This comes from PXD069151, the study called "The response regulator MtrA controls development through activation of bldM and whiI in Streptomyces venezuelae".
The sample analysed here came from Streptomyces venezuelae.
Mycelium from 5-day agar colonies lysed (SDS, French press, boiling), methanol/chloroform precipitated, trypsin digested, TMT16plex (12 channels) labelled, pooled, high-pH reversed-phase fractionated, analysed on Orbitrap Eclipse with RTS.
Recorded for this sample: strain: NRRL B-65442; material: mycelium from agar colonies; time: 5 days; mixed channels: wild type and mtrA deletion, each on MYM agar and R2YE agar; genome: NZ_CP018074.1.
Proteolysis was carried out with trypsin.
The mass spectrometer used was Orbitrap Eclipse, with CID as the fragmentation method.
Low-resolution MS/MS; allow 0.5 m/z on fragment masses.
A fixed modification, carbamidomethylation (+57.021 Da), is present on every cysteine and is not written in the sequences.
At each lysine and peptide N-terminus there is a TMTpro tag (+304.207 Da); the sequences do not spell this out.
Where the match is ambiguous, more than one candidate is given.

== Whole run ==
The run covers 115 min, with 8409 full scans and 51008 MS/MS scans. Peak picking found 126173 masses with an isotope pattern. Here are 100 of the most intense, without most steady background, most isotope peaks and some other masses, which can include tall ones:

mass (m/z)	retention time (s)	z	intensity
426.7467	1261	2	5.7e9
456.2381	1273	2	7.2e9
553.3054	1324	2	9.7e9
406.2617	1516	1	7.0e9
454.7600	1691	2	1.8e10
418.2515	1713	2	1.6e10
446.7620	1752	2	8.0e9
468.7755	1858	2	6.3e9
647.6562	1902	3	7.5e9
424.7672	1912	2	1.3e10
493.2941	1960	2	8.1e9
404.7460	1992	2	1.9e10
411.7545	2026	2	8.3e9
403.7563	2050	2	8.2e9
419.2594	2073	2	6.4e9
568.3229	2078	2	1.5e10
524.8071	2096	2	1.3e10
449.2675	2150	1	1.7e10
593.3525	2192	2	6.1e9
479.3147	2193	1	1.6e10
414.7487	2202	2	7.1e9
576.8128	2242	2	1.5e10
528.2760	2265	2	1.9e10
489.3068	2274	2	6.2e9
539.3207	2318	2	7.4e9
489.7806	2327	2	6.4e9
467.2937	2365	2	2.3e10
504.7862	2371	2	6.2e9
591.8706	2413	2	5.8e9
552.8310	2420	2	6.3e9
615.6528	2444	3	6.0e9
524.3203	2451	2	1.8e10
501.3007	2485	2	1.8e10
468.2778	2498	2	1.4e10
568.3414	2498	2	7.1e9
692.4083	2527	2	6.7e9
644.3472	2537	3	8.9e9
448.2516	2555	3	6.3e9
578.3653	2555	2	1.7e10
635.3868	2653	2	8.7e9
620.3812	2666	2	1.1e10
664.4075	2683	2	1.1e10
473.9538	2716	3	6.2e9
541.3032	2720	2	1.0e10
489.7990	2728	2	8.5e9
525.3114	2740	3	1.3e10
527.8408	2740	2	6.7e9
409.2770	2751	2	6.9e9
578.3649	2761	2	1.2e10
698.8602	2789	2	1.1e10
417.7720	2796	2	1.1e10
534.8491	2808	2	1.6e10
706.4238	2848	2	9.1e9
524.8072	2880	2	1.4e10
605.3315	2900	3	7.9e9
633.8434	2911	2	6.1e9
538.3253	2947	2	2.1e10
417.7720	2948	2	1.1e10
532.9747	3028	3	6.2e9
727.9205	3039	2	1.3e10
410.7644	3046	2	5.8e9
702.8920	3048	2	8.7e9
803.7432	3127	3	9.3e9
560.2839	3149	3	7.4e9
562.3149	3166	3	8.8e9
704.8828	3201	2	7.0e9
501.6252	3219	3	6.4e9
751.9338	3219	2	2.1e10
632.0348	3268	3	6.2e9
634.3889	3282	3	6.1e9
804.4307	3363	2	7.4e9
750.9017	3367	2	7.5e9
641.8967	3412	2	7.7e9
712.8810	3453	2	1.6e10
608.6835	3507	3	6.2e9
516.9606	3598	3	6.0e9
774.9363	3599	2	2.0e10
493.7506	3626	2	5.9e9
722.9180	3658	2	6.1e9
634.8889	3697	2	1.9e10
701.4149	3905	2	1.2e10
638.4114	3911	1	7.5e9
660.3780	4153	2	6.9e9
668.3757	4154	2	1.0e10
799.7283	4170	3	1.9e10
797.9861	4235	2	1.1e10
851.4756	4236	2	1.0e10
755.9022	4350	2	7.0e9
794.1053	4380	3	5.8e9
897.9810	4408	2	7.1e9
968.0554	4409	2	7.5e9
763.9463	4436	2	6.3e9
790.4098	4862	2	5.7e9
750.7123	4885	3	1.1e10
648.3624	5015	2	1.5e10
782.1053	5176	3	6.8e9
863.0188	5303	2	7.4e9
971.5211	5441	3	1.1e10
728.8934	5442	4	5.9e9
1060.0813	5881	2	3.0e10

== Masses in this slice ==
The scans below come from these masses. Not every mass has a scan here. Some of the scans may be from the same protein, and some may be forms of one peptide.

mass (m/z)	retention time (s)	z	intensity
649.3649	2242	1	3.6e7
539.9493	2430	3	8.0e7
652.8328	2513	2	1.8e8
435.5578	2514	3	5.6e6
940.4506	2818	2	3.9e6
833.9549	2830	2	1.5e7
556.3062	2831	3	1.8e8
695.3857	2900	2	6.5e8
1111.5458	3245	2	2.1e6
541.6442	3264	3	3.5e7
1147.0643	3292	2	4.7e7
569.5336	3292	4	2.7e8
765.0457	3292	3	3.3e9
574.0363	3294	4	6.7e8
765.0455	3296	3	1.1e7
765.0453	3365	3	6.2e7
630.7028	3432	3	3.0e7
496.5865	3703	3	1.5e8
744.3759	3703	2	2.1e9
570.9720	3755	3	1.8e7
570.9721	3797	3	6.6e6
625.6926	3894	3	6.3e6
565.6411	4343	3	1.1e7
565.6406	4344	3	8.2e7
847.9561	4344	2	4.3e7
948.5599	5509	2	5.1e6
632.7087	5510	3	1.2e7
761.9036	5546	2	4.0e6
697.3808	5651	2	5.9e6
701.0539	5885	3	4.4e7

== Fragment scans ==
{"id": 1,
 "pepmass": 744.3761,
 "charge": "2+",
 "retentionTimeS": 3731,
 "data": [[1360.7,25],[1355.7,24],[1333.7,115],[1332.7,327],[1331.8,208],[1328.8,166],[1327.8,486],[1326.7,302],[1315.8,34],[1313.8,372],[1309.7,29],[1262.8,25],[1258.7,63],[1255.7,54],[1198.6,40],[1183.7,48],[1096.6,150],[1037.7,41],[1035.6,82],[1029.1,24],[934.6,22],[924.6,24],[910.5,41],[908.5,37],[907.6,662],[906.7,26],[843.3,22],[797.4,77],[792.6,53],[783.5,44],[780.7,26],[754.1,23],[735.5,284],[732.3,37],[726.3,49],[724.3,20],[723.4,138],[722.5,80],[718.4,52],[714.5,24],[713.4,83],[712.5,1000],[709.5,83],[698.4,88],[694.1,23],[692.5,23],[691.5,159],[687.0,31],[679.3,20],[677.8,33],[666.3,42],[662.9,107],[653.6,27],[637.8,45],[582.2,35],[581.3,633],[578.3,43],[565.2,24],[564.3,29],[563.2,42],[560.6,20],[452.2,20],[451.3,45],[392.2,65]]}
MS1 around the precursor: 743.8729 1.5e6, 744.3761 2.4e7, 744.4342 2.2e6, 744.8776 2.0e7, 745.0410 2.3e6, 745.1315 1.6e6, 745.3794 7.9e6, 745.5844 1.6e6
Best candidate: SWITDQYDR, probability 0.99
Explained peaks: 581.3 y(4), 797.4 y(6), 910.5 y(7), 1096.6 y(8), 392.2 b(1), 578.3 b(2), 691.5 b(3), 792.6 b(4), 907.6 b(5), 1035.6 b(6), 1198.6 b(7), 1313.8 b(8), 679.3 y(5)-NH3, 735.5 precursor-H2O++, 582.2 y(4) isotope, 692.5 b(3) isotope, 908.5 b(5) isotope

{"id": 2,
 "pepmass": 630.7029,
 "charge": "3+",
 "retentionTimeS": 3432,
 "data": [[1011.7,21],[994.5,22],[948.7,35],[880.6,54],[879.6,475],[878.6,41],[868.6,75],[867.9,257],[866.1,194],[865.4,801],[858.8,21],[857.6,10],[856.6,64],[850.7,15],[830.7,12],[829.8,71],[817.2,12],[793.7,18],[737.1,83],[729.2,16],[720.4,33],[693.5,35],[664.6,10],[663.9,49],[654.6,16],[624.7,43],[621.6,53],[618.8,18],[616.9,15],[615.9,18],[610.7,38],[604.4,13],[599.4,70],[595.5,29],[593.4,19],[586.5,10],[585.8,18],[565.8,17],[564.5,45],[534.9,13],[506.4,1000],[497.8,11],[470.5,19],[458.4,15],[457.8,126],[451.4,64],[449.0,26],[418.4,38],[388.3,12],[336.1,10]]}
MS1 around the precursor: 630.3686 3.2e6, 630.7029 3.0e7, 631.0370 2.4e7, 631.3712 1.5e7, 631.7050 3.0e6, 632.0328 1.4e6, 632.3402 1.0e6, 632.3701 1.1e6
Best candidate: LPRPQN(+0.98)GEELK, probability 0.99
Explained peaks: 451.4 y(1), 564.5 y(2), 693.5 y(3), 879.6 y(5), 994.5 y(6), 610.7 y(8)++, 737.1 y(10)++, 418.4 b(1), 449.0 b(5)++, 1011.7 b(6), 506.4 b(6)++, 599.4 b(8)++, 663.9 b(9)++, 720.4 b(10)++, 878.6 b(5)-H2O, 880.6 y(5) isotope

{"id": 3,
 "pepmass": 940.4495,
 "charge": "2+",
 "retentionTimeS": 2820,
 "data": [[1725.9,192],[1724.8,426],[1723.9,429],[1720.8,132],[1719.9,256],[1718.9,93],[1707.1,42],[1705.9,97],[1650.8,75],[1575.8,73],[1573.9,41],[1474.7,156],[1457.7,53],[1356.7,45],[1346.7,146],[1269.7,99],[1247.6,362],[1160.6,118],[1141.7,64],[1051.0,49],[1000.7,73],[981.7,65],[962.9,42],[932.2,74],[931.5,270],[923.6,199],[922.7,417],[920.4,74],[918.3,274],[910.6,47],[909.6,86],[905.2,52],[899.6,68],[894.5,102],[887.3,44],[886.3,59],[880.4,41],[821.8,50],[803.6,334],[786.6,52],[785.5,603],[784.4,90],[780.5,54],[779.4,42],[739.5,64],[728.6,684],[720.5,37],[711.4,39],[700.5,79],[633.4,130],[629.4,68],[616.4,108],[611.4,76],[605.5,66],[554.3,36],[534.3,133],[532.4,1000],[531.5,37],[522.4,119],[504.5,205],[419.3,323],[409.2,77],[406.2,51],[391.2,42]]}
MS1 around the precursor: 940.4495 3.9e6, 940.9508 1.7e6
Best candidate: TQVSCTCGASFTTR, probability 0.99
Explained peaks: 611.4 y(5), 739.5 y(7), 899.6 y(8), 1160.6 y(10), 1247.6 y(11), 1346.7 y(12), 1474.7 y(13), 406.2 b(1), 534.3 b(2), 633.4 b(3), 720.5 b(4), 981.7 b(6), 1141.7 b(7), 1269.7 b(9), 1356.7 b(10), 1705.9 b(13), 1457.7 y(13)-NH3, 616.4 b(3)-NH3, 605.5 a(3), 931.5 precursor-H2O++, 1707.1 b(13) isotope

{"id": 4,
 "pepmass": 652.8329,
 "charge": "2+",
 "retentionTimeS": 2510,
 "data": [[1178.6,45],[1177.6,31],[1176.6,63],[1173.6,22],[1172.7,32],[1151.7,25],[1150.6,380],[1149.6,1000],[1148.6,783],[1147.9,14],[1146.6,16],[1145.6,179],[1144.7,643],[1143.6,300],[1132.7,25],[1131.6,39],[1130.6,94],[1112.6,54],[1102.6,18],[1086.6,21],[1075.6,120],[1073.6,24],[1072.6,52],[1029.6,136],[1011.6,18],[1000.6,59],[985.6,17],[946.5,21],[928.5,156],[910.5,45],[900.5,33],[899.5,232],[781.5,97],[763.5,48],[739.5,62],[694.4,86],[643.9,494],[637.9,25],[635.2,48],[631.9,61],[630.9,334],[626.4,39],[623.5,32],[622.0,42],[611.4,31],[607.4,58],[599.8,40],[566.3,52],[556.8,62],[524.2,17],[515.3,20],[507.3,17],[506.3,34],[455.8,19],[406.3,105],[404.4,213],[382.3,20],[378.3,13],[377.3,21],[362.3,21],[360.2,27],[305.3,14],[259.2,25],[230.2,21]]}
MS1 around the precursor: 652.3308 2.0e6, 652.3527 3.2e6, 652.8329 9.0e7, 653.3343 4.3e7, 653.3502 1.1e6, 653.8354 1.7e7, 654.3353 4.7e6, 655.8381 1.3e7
Compared with scan 3, the neutral mass is about 575.23 Da lighter. The peaks in common include scan 3's b(1), y(5), y(7) and y(8). Moved by the same mass: that scan's b(7) to 566.3 (b(2) here), b(9) to 694.4 (b(4) here), b(10) to 781.5 (b(5) here), b(13) to 1130.6 (b(8) here).
Best candidate: TCGASFTTR, probability 0.99
Explained peaks: 377.3 y(3), 611.4 y(5), 739.5 y(7), 899.5 y(8), 406.3 b(1), 566.3 b(2), 623.5 b(3), 694.4 b(4), 781.5 b(5), 928.5 b(6), 1029.6 b(7), 1130.6 b(8), 259.2 y(2)-NH3, 360.2 y(3)-NH3, 506.3 y(4)-H2O, 763.5 b(5)-H2O, 910.5 b(6)-H2O, 1011.6 b(7)-H2O, 1112.6 b(8)-H2O, 643.9 precursor-H2O++, 1131.6 b(8) isotope

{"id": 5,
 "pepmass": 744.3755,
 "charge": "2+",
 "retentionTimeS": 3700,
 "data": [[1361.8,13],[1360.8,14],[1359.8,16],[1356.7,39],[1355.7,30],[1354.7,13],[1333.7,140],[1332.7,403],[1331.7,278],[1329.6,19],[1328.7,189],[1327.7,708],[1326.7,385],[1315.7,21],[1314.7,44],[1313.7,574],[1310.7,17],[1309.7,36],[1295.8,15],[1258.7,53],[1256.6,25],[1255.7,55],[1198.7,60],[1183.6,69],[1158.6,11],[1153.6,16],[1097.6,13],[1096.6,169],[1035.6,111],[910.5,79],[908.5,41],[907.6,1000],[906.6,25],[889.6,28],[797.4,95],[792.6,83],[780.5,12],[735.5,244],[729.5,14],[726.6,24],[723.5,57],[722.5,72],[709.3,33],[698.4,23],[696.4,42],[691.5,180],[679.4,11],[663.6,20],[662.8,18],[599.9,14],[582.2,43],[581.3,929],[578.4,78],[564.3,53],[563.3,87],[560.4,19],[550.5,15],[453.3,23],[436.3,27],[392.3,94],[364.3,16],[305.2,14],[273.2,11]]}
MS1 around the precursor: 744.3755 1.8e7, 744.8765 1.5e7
The same precursor as scan 1. Shared peaks include that scan's b(5), b(6), b(7), b(8), y(4), y(6), y(7) and y(8).
Best candidate: SWITDQYDR, probability 0.99
Explained peaks: 453.3 y(3), 581.3 y(4), 696.4 y(5), 797.4 y(6), 910.5 y(7), 1096.6 y(8), 392.3 b(1), 578.4 b(2), 691.5 b(3), 792.6 b(4), 907.6 b(5), 1035.6 b(6), 1198.7 b(7), 1313.7 b(8), 436.3 y(3)-NH3, 563.3 y(4)-H2O, 560.4 b(2)-H2O, 889.6 b(5)-H2O, 1295.8 b(8)-H2O, 364.3 a(1), 550.5 a(2), 735.5 precursor-H2O++, 582.2 y(4) isotope, 908.5 b(5) isotope, 1097.6 y(8) isotope, 1314.7 b(8) isotope

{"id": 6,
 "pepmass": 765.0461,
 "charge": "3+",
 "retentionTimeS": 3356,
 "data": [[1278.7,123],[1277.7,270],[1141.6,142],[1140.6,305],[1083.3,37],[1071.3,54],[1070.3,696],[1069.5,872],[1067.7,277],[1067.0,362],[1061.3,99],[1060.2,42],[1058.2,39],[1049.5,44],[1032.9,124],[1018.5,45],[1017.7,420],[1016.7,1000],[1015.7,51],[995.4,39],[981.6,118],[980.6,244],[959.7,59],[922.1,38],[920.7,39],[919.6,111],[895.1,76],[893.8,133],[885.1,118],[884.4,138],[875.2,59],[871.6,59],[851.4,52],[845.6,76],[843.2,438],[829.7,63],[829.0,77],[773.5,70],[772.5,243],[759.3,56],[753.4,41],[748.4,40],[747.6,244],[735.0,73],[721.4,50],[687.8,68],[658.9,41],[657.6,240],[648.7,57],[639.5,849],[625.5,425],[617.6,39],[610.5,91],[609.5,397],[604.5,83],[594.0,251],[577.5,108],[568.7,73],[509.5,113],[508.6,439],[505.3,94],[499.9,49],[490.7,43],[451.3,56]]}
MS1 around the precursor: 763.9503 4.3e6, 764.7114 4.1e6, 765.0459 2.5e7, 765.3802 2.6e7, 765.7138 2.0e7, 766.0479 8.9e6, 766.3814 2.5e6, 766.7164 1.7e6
Best candidate: AEVCSECHPFYTGK, probability 0.99
Explained peaks: 451.3 y(1), 508.6 y(2), 609.5 y(3), 772.5 y(4), 919.6 y(5), 1016.7 y(6), 577.5 y(7)++, 657.6 y(8)++, 845.6 y(11)++, 895.1 y(12)++, 959.7 y(13)++, 505.3 b(2), 604.5 b(3), 851.4 b(5), 980.6 b(6), 1140.6 b(7), 1277.7 b(8), 639.5 b(8)++, 687.8 b(9)++, 843.2 b(11)++, 893.8 b(12)++, 922.1 b(13)++, 884.4 b(12)-H2O++, 509.5 y(2) isotope, 610.5 y(3) isotope, 773.5 y(4) isotope, 920.7 y(5) isotope, 981.6 b(6) isotope, 1017.7 y(6) isotope, 1141.6 b(7) isotope, 1278.7 b(8) isotope

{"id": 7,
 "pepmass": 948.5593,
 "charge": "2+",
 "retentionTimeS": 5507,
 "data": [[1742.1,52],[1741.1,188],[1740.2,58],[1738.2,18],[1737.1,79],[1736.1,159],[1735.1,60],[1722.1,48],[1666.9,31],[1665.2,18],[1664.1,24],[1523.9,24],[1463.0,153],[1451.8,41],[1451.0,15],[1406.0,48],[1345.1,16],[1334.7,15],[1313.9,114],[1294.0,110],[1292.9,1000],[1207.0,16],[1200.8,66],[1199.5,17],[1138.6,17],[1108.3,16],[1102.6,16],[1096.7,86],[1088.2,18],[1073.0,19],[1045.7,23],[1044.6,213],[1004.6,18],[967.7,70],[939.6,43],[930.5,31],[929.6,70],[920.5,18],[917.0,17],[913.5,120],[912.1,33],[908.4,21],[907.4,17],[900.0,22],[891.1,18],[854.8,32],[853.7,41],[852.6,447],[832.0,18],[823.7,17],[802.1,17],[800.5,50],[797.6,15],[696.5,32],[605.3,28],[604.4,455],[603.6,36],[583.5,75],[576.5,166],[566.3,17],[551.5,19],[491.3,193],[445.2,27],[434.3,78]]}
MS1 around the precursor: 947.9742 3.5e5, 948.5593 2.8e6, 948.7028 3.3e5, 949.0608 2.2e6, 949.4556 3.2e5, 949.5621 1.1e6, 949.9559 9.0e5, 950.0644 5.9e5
Best candidate: EGIPVEDGVLPLVVR, probability 0.99
Explained peaks: 583.5 y(5), 696.5 y(6), 852.6 y(8), 967.7 y(9), 1096.7 y(10), 1292.9 y(12), 1406.0 y(13), 1463.0 y(14), 434.3 b(1), 491.3 b(2), 604.4 b(3), 800.5 b(5), 929.6 b(6), 1044.6 b(7), 1200.8 b(9), 1313.9 b(10), 1523.9 b(12), 1722.1 b(14), 576.5 a(3), 939.6 precursor-H2O++, 605.3 b(3) isotope, 853.7 y(8) isotope, 930.5 b(6) isotope, 1045.7 b(7) isotope, 1294.0 y(12) isotope

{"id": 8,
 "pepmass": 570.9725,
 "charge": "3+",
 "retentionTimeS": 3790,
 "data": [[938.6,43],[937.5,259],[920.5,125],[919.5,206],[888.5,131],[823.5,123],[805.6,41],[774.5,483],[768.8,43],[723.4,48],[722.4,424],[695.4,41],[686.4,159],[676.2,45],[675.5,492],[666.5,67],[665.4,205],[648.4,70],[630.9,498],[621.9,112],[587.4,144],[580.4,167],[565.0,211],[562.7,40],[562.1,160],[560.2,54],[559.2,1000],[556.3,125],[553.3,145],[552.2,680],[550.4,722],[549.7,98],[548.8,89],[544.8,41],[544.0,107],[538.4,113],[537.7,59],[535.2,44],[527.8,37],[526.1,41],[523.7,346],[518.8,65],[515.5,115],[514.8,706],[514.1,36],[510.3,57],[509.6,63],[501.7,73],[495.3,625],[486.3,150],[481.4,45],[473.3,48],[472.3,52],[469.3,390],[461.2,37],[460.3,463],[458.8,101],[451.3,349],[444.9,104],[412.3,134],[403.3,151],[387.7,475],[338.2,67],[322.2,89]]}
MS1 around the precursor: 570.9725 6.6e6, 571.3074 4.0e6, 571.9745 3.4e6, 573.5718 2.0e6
Best candidate: AADLVNTGLTEM(+15.99)R, probability 0.99
Explained peaks: 322.2 y(2), 451.3 y(3), 552.2 y(4), 665.4 y(5), 722.4 y(6), 823.5 y(7), 412.3 y(7)++, 937.5 y(8), 469.3 y(8)++, 518.8 y(9)++, 675.5 b(4), 774.5 b(5), 888.5 b(6), 444.9 b(6)++, 495.3 b(7)++, 523.7 b(8)++, 580.4 b(9)++, 630.9 b(10)++, 695.4 b(11)++, 648.4 y(5)-NH3, 403.3 y(7)-H2O++, 514.8 b(8)-H2O++, 621.9 b(10)-H2O++, 686.4 b(11)-H2O++, 565.0 precursor-H2O+++, 553.3 y(4) isotope, 666.5 y(5) isotope, 723.4 y(6) isotope, 938.6 y(8) isotope

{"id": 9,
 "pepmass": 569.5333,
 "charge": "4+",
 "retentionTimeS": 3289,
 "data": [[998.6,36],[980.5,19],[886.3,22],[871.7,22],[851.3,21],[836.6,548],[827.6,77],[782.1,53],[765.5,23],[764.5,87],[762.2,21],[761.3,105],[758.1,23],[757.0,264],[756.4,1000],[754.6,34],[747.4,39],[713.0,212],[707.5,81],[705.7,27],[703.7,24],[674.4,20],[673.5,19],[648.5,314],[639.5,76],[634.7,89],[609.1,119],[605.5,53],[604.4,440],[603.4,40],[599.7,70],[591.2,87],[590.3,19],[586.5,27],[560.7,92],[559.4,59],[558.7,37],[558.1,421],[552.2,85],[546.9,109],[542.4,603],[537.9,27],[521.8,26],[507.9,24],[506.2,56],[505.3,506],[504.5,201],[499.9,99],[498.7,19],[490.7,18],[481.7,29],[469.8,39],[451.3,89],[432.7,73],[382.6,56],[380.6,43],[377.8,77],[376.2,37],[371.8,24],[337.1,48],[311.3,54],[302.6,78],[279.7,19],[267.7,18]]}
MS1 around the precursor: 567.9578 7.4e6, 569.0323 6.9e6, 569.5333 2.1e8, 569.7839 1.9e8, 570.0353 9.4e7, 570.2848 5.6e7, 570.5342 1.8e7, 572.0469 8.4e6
Against scan 6, the neutral mass is about 18.01 Da lighter. Shared peaks include scan 6's b(2), b(3), b(5) and y(1). Shifted by that mass, divided by the ion's charge: scan 6's y(4) to 754.6, y(6) to 998.6, y(8)++ to 648.5, y(11)++ to 836.6.
Best candidate: AEVCSECHPFYT(-18.01)GK, probability 0.85
Explained peaks: 451.3 y(1), 754.6 y(4), 998.6 y(6), 499.9 y(6)++, 648.5 y(8)++, 713.0 y(9)++, 756.4 y(10)++, 836.6 y(11)++, 558.1 y(11)+++, 376.2 b(1), 505.3 b(2), 604.4 b(3), 764.5 b(4), 851.3 b(5), 761.3 b(10)++, 586.5 b(3)-H2O, 591.2 y(12)+++ or y(3), 506.2 b(2) isotope, 605.5 b(3) isotope, 765.5 b(4) isotope

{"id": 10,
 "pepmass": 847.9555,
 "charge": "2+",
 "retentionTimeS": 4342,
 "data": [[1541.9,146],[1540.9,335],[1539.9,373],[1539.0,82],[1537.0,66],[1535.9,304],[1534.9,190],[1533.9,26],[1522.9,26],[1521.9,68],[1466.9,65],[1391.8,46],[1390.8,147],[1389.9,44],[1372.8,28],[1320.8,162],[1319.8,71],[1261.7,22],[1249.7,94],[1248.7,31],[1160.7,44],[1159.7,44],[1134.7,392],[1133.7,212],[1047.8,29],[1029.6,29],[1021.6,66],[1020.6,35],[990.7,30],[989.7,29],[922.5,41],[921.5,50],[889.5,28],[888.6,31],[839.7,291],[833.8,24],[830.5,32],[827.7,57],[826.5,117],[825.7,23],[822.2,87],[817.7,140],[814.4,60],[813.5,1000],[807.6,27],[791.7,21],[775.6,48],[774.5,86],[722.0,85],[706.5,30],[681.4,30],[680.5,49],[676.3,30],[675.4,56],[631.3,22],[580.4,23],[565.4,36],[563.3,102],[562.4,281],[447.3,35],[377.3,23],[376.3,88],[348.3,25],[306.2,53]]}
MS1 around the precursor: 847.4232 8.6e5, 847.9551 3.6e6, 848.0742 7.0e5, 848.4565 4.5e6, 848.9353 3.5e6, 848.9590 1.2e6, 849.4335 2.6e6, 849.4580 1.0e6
Compared with scan 8, this peptide measures about 16.00 Da lighter. Shared peaks include scan 8's b(4), b(5) and b(6). Moved by the same mass: scan 8's y(2) to 306.2, y(6) to 706.5, y(7) to 807.6, y(8) to 921.5.
Best candidate: AADLVNTGLTEMR, probability 0.99
Explained peaks: 306.2 y(2), 706.5 y(6), 807.6 y(7), 921.5 y(8), 1020.6 y(9), 1133.7 y(10), 1248.7 y(11), 1319.8 y(12), 376.3 b(1), 447.3 b(2), 562.4 b(3), 675.4 b(4), 774.5 b(5), 888.6 b(6), 989.7 b(7), 1159.7 b(9), 1389.9 b(11), 631.3 y(5)-H2O, 1029.6 b(8)-NH3, 1372.8 b(11)-NH3, 348.3 a(1), 377.3 b(1) isotope, 563.3 b(3) isotope, 676.3 b(4) isotope, 775.6 b(5) isotope

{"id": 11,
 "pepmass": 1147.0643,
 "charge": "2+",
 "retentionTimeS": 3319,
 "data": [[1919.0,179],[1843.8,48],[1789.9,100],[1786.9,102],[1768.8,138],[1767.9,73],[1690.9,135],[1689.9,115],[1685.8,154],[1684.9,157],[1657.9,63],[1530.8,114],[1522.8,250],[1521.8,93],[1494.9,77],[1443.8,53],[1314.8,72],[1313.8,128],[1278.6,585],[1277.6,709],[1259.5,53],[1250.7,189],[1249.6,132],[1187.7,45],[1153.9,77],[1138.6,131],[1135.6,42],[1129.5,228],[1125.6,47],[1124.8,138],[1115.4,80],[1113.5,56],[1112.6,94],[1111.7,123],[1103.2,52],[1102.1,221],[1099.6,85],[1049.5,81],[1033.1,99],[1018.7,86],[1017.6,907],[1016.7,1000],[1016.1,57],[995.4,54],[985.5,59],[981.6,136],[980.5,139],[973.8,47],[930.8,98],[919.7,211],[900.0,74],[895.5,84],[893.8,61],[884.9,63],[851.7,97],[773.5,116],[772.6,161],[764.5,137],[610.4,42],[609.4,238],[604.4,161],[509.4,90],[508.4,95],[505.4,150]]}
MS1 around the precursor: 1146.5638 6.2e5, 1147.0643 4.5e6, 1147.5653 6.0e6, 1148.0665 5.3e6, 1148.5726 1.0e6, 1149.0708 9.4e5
Same neutral mass as scan 6, at another charge. Shared peaks include scan 6's b(5), b(6), b(8), y(2), y(3), y(4), y(5) and y(6).
Best candidate: AEVCSECHPFYTGK, probability 0.99
Explained peaks: 508.4 y(2), 609.4 y(3), 772.6 y(4), 919.7 y(5), 1016.7 y(6), 1313.8 y(8), 1689.9 y(11), 505.4 b(2), 604.4 b(3), 764.5 b(4), 851.7 b(5), 980.5 b(6), 1277.6 b(8), 1521.8 b(10), 1684.9 b(11), 1135.6 y(7)-H2O, 1259.5 b(8)-H2O, 1767.9 b(12)-H2O, 1249.6 a(8), 610.4 y(3) isotope, 1278.6 b(8) isotope, 1314.8 y(8) isotope, 1685.8 b(11) isotope, 1690.9 y(11) isotope

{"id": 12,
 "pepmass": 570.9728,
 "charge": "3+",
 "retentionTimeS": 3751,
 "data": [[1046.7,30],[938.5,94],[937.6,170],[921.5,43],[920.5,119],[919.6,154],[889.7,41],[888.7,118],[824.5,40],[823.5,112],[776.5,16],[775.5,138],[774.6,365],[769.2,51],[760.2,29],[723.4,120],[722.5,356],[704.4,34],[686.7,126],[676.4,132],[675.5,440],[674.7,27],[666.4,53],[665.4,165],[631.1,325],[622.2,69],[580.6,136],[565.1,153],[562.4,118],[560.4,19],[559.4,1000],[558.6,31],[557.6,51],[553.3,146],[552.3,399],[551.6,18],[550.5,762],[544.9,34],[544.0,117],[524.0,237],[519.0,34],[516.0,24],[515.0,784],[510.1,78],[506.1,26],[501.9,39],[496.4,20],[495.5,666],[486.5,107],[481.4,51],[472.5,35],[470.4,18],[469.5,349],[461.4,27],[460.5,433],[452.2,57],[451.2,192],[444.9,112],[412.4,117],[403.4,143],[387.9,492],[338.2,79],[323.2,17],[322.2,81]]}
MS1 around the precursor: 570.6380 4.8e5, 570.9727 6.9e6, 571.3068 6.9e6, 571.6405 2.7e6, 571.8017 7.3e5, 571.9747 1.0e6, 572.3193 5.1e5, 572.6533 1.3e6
The same precursor as scan 8. Shared peaks include scan 8's y(4), y(5), y(6), y(7), y(7)++, y(8), y(8)++ and y(9)++.
Best candidate: AADLVNTGLTEM(+15.99)R, probability 0.99
Explained peaks: 322.2 y(2), 451.2 y(3), 552.3 y(4), 665.4 y(5), 722.5 y(6), 823.5 y(7), 412.4 y(7)++, 937.6 y(8), 469.5 y(8)++, 519.0 y(9)++, 562.4 b(3), 675.5 b(4), 774.6 b(5), 888.7 b(6), 444.9 b(6)++, 495.5 b(7)++, 1046.7 b(8), 524.0 b(8)++, 580.6 b(9)++, 631.1 b(10)++, 769.2 b(12)++, 704.4 y(6)-H2O, 403.4 y(7)-H2O++, 486.5 b(7)-H2O++, 515.0 b(8)-H2O++, 686.7 b(11)-H2O++, 565.1 precursor-H2O+++, 452.2 y(3) isotope, 553.3 y(4) isotope, 666.4 y(5) isotope, 676.4 b(4) isotope, 723.4 y(6) isotope, 775.5 b(5) isotope, 824.5 y(7) isotope, 889.7 b(6) isotope, 938.5 y(8) isotope

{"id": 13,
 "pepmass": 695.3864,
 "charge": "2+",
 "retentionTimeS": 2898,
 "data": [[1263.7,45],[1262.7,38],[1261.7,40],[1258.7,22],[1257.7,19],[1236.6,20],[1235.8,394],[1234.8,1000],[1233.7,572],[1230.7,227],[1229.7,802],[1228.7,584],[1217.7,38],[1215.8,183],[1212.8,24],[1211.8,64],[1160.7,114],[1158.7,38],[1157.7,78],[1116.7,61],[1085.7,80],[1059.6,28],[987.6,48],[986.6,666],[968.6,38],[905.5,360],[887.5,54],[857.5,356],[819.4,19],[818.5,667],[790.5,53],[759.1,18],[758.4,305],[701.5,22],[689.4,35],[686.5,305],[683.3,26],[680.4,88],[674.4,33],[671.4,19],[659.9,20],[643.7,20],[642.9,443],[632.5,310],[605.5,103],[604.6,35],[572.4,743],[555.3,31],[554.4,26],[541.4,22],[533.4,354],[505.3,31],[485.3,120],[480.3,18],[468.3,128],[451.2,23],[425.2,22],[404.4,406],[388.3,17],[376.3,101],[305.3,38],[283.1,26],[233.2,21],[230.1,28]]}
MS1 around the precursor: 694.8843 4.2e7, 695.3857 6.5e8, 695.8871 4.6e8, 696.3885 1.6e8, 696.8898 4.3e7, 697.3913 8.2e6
Best candidate: VEVGESPGGVR, probability 0.99
Explained peaks: 388.3 y(4), 485.3 y(5), 572.4 y(6), 701.5 y(7), 758.4 y(8), 857.5 y(9), 986.6 y(10), 404.4 b(1), 533.4 b(2), 632.5 b(3), 689.4 b(4), 818.5 b(5), 905.5 b(6), 1059.6 b(8), 1116.7 b(9), 1215.8 b(10), 468.3 y(5)-NH3, 554.4 y(6)-H2O, 555.3 y(6)-NH3, 968.6 y(10)-H2O, 671.4 b(4)-H2O, 887.5 b(6)-H2O, 376.3 a(1), 505.3 a(2), 604.6 a(3), 790.5 a(5), 686.5 precursor-H2O++, 819.4 b(5) isotope, 987.6 y(10) isotope

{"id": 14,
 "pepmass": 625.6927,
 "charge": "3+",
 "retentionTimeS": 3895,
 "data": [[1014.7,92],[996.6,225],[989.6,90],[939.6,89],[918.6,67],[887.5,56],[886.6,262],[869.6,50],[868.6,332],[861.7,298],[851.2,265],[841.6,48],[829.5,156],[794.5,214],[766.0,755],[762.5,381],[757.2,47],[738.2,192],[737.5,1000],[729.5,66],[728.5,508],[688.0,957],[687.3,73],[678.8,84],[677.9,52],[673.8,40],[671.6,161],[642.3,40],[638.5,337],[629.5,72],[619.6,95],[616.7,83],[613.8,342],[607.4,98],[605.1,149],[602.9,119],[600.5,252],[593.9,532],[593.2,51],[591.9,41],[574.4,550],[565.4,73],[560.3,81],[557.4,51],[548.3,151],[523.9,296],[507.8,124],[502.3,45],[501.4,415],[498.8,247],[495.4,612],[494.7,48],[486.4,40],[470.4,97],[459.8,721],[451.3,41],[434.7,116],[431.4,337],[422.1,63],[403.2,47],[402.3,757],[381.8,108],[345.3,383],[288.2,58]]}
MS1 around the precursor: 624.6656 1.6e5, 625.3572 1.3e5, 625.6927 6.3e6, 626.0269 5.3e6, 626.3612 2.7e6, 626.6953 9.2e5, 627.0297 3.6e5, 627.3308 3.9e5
Best candidate: VETGAVGAGTGAVVGGLR, probability 0.99
Explained peaks: 288.2 y(2), 345.3 y(3), 402.3 y(4), 501.4 y(5), 600.5 y(6), 671.6 y(7), 728.5 y(8), 829.5 y(9), 886.6 y(10), 1014.7 y(12), 507.8 y(12)++, 557.4 y(13)++, 762.5 b(5), 381.8 b(5)++, 861.7 b(6), 918.6 b(7), 989.6 b(8), 523.9 b(9)++, 574.4 b(10)++, 602.9 b(11)++, 638.5 b(12)++, 688.0 b(13)++, 737.5 b(14)++, 766.0 b(15)++, 794.5 b(16)++, 851.2 b(17)++, 939.6 y(11)-H2O, 470.4 y(11)-H2O++, 996.6 y(12)-H2O, 498.8 y(12)-H2O++, 548.3 y(13)-H2O++, 565.4 b(10)-H2O++, 593.9 b(11)-H2O++, 629.5 b(12)-H2O++, 757.2 b(15)-H2O++, 403.2 y(4) isotope, 502.3 y(5) isotope, 729.5 y(8) isotope, 887.5 y(10) isotope

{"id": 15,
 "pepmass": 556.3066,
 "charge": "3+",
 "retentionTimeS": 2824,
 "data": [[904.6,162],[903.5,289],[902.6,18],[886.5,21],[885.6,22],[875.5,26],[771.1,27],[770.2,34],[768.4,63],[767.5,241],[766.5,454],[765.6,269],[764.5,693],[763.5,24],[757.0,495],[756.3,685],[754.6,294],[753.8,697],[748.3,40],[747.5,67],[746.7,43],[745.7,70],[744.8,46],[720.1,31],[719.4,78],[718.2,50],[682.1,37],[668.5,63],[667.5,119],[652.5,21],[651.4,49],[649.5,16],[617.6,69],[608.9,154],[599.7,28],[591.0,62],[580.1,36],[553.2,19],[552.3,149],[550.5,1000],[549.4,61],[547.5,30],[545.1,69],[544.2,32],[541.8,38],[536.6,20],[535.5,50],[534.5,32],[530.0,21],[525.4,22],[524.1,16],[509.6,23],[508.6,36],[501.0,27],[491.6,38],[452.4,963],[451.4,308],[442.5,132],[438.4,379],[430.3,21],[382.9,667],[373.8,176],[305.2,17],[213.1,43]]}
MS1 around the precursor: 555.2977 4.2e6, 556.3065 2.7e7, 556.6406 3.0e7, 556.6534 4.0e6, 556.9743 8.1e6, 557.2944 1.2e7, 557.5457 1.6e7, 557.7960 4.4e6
Best candidate: FGAADHPDTK, probability 0.99
Explained peaks: 451.4 y(1), 552.3 y(2), 667.5 y(3), 764.5 y(4), 382.9 y(4)++, 651.4 b(4), 766.5 b(5), 903.5 b(6), 452.4 b(6)++, 534.5 y(2)-H2O, 747.5 y(4)-NH3, 442.5 y(5)-H2O++, 550.5 precursor-H2O+++, 553.2 y(2) isotope, 652.5 b(4) isotope, 668.5 y(3) isotope, 765.6 y(4) isotope, 767.5 b(5) isotope, 904.6 b(6) isotope

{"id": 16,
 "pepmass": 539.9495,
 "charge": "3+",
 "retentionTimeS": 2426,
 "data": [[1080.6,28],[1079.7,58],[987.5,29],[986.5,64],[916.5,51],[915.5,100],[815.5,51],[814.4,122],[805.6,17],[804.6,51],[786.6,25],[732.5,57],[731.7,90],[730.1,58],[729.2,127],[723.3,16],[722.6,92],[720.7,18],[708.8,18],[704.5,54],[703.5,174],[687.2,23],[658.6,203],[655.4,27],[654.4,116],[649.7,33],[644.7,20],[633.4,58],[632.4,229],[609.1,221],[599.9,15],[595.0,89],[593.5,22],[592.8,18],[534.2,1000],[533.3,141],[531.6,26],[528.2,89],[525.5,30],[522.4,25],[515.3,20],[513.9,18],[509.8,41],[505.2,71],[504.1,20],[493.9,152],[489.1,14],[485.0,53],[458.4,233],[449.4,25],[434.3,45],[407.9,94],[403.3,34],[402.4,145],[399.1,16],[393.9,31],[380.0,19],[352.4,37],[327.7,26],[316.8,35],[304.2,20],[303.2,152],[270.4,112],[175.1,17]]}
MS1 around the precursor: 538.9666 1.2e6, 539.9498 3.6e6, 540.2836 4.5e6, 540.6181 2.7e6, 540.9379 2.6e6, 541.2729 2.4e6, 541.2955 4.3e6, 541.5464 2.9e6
Best candidate: EVVATCDHVGAR, probability 0.99
Explained peaks: 303.2 y(3), 402.4 y(4), 270.4 y(5)++, 654.4 y(6), 327.7 y(6)++, 814.4 y(7), 407.9 y(7)++, 915.5 y(8), 458.4 y(8)++, 986.5 y(9), 493.9 y(9)++, 434.3 b(1), 533.3 b(2), 632.4 b(3), 703.5 b(4), 804.6 b(5), 1079.7 b(7), 609.1 b(8)++, 658.6 b(9)++, 687.2 b(10)++, 722.6 b(11)++, 522.4 y(5)-NH3, 786.6 b(5)-H2O, 534.2 precursor-H2O+++, 403.3 y(4) isotope, 633.4 b(3) isotope, 655.4 y(6) isotope, 704.5 b(4) isotope, 805.6 b(5) isotope, 815.5 y(7) isotope, 916.5 y(8) isotope, 987.5 y(9) isotope, 1080.6 b(7) isotope

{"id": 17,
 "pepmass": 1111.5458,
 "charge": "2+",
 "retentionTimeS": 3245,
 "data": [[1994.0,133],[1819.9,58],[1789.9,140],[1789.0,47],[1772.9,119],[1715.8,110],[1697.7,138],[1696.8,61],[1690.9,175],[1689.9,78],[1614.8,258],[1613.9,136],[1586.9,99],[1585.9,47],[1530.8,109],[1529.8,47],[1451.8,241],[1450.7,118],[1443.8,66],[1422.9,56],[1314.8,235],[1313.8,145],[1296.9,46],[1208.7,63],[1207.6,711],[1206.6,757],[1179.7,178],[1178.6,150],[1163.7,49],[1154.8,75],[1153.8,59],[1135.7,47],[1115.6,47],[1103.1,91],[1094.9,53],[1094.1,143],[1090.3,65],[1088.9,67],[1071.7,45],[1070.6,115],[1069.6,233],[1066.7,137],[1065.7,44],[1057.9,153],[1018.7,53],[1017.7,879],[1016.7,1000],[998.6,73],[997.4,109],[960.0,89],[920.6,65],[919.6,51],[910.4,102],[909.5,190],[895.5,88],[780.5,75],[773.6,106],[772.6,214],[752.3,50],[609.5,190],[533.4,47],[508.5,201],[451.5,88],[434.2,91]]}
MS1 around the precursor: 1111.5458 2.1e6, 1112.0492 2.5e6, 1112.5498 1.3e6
Against scan 11, the neutral mass is about 71.04 Da lighter. Recurring here: scan 11's y(2), y(3), y(4), y(5), y(6), y(8) and y(11). Moved by the same mass: scan 11's b(2) to 434.2 (b(1) here), b(3) to 533.4 (b(2) here), b(5) to 780.5 (b(4) here), b(6) to 909.5 (b(5) here), b(8) to 1206.6 (b(7) here).
Best candidate: EVCSECHPFYTGK, probability 0.99
Explained peaks: 451.5 y(1), 508.5 y(2), 609.5 y(3), 772.6 y(4), 919.6 y(5), 1016.7 y(6), 1153.8 y(7), 1313.8 y(8), 1529.8 y(10), 1689.9 y(11), 1789.0 y(12), 434.2 b(1), 533.4 b(2), 780.5 b(4), 909.5 b(5), 1069.6 b(6), 1206.6 b(7), 1450.7 b(9), 1613.9 b(10), 1135.7 y(7)-H2O, 1296.9 y(8)-NH3, 1696.8 b(11)-H2O, 1178.6 a(7), 773.6 y(4) isotope, 910.4 b(5) isotope, 1070.6 b(6) isotope, 1207.6 b(7) isotope

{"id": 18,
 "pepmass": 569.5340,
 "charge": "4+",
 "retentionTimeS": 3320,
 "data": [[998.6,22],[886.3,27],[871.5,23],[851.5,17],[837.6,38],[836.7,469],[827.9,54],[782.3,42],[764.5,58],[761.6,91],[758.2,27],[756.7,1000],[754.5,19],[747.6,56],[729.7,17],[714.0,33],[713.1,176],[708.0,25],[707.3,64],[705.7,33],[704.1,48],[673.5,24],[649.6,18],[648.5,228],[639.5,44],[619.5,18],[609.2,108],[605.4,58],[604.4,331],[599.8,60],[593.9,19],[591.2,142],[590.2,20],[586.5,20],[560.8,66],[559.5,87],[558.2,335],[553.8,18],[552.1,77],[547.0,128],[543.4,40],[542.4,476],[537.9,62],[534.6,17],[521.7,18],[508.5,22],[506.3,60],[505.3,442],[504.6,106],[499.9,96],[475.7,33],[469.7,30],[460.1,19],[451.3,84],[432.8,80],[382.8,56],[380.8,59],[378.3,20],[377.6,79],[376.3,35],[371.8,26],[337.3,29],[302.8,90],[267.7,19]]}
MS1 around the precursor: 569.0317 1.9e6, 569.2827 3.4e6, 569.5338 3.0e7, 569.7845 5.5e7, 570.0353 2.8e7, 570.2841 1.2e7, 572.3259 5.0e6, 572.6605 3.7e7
Same precursor as scan 9. Shared peaks include scan 9's y(1), y(6), y(6)++, y(8)++, y(9)++, y(10)++, y(11)++ and y(11)+++.
Best candidate: AEVCSECHPFYT(-18.01)GK, probability 0.85
Explained peaks: 451.3 y(1), 508.5 y(2), 998.6 y(6), 499.9 y(6)++, 648.5 y(8)++, 432.8 y(8)+++, 713.1 y(9)++, 756.7 y(10)++, 504.6 y(10)+++, 836.7 y(11)++, 558.2 y(11)+++, 376.3 b(1), 505.3 b(2), 604.4 b(3), 302.8 b(3)++, 764.5 b(4), 761.6 b(10)++, 559.5 y(7)-H2O++, 591.2 y(3) or y(12)+++, 506.3 b(2) isotope, 605.4 b(3) isotope

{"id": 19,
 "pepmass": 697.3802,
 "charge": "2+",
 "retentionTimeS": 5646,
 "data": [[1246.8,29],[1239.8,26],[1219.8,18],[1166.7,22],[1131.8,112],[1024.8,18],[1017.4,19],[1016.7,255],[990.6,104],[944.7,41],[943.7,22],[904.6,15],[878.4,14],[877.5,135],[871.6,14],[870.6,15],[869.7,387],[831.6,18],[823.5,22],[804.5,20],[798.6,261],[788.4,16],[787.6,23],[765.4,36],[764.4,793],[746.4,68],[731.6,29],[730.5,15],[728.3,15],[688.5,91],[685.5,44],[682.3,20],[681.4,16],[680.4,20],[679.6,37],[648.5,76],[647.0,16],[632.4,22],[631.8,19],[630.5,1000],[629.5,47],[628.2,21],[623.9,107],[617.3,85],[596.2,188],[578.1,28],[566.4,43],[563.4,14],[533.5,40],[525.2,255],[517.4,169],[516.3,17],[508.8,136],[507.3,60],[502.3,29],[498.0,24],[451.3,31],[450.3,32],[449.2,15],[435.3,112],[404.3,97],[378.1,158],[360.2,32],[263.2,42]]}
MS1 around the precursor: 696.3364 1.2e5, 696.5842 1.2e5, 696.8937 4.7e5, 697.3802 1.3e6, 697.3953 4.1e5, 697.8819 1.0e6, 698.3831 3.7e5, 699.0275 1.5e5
Best candidate: VLLPAAFDDE, probability 0.99
Explained peaks: 263.2 y(2), 378.1 y(3), 525.2 y(4), 596.2 y(5), 764.4 y(7), 877.5 y(8), 990.6 y(9), 404.3 b(1), 517.4 b(2), 630.5 b(3), 798.6 b(5), 869.7 b(6), 1016.7 b(7), 1131.8 b(8), 1246.8 b(9), 360.2 y(3)-H2O, 507.3 y(4)-H2O, 746.4 y(7)-H2O, 688.5 precursor-H2O++, 765.4 y(7) isotope, 870.6 b(6) isotope, 878.4 y(8) isotope

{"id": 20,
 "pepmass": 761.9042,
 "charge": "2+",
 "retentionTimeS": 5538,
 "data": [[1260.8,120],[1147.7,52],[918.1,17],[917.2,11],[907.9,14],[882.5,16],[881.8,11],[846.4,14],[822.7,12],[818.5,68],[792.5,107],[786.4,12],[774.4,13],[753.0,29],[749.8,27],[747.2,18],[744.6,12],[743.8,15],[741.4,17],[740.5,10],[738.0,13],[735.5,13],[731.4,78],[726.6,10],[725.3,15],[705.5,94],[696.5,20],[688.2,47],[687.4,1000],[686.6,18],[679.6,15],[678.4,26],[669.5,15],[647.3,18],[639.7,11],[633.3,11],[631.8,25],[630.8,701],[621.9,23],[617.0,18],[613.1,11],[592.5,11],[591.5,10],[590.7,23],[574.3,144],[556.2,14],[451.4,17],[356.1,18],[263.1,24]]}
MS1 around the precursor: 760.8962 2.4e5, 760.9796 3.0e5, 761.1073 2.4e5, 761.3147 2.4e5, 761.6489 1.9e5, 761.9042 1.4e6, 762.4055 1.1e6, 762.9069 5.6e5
Best candidate: DATLSPEEILM, probability 0.99
Explained peaks: 263.1 y(2), 731.4 y(6), 818.5 y(7), 705.5 b(4), 792.5 b(5), 1147.7 b(8), 1260.8 b(9), 574.3 b(3)-H2O, 687.4 b(4)-H2O, 753.0 precursor-H2O++

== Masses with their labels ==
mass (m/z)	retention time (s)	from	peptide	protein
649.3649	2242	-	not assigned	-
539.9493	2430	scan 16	EVVATCDHVGAR	non-reducing end alpha-L-arabinofuranosidase (A0A5P2AKM6)
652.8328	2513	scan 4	TCGASFTTR	rpmE
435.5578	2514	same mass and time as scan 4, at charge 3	TCGASFTTR	rpmE
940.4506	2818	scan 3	TQVSCTCGASFTTR	rpmE
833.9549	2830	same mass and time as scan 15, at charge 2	FGAADHPDTK	purL
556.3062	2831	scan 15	FGAADHPDTK	purL
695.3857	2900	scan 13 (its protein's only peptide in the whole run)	VEVGESPGGVR	rsmG (rests on one peptide)
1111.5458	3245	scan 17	EVCSECHPFYTGK	rpmE
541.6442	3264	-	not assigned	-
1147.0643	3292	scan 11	AEVCSECHPFYTGK	rpmE
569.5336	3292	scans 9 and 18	AEVCSECHPFYT(-18.01)GK	rpmE
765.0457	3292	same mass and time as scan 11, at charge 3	AEVCSECHPFYTGK	rpmE
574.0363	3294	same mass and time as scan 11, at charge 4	AEVCSECHPFYTGK	rpmE
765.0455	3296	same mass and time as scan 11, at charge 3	AEVCSECHPFYTGK	rpmE
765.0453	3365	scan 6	AEVCSECHPFYTGK	rpmE
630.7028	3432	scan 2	LPRPQN(+0.98)GEELK	purL
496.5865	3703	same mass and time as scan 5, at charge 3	SWITDQYDR	purL
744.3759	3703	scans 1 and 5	SWITDQYDR	purL
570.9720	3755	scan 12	AADLVNTGLTEM(+15.99)R	dnaX
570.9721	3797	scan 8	AADLVNTGLTEM(+15.99)R	dnaX
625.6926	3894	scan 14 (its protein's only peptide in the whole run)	VETGAVGAGTGAVVGGLR	Hydrolase (A0A5P2AV62) (rests on one peptide)
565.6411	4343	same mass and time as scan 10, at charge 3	AADLVNTGLTEMR	dnaX
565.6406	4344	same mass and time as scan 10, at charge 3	AADLVNTGLTEMR	dnaX
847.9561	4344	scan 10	AADLVNTGLTEMR	dnaX
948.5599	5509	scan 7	EGIPVEDGVLPLVVR	dnaX
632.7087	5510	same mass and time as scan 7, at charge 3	EGIPVEDGVLPLVVR	dnaX
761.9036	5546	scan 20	DATLSPEEILM	purL
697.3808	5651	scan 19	VLLPAAFDDE	dnaX
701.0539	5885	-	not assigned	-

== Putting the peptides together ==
- Scans 1, 2, 5, 15 and 20: 4 peptides of Phosphoribosylformylglycinamidine synthase subunit PurL (purL, A0A5P2ARK6). These scans cover residues 143-152, 310-320, 407-417 and 433-441 of its 749 residues.
- Scans 3, 4, 6, 9, 11, 17 and 18: 4 peptides of Large ribosomal subunit protein bL31 (rpmE, A0A5P2BUE0). These scans cover residues 12-25 and 35-48 of its 73 residues.
- Scans 7, 8, 10, 12 and 19: 3 peptides of DNA polymerase III subunit gamma/tau (dnaX, A0A5P2D4E0). These scans cover residues 196-210, 335-347 and 363-372 of its 758 residues.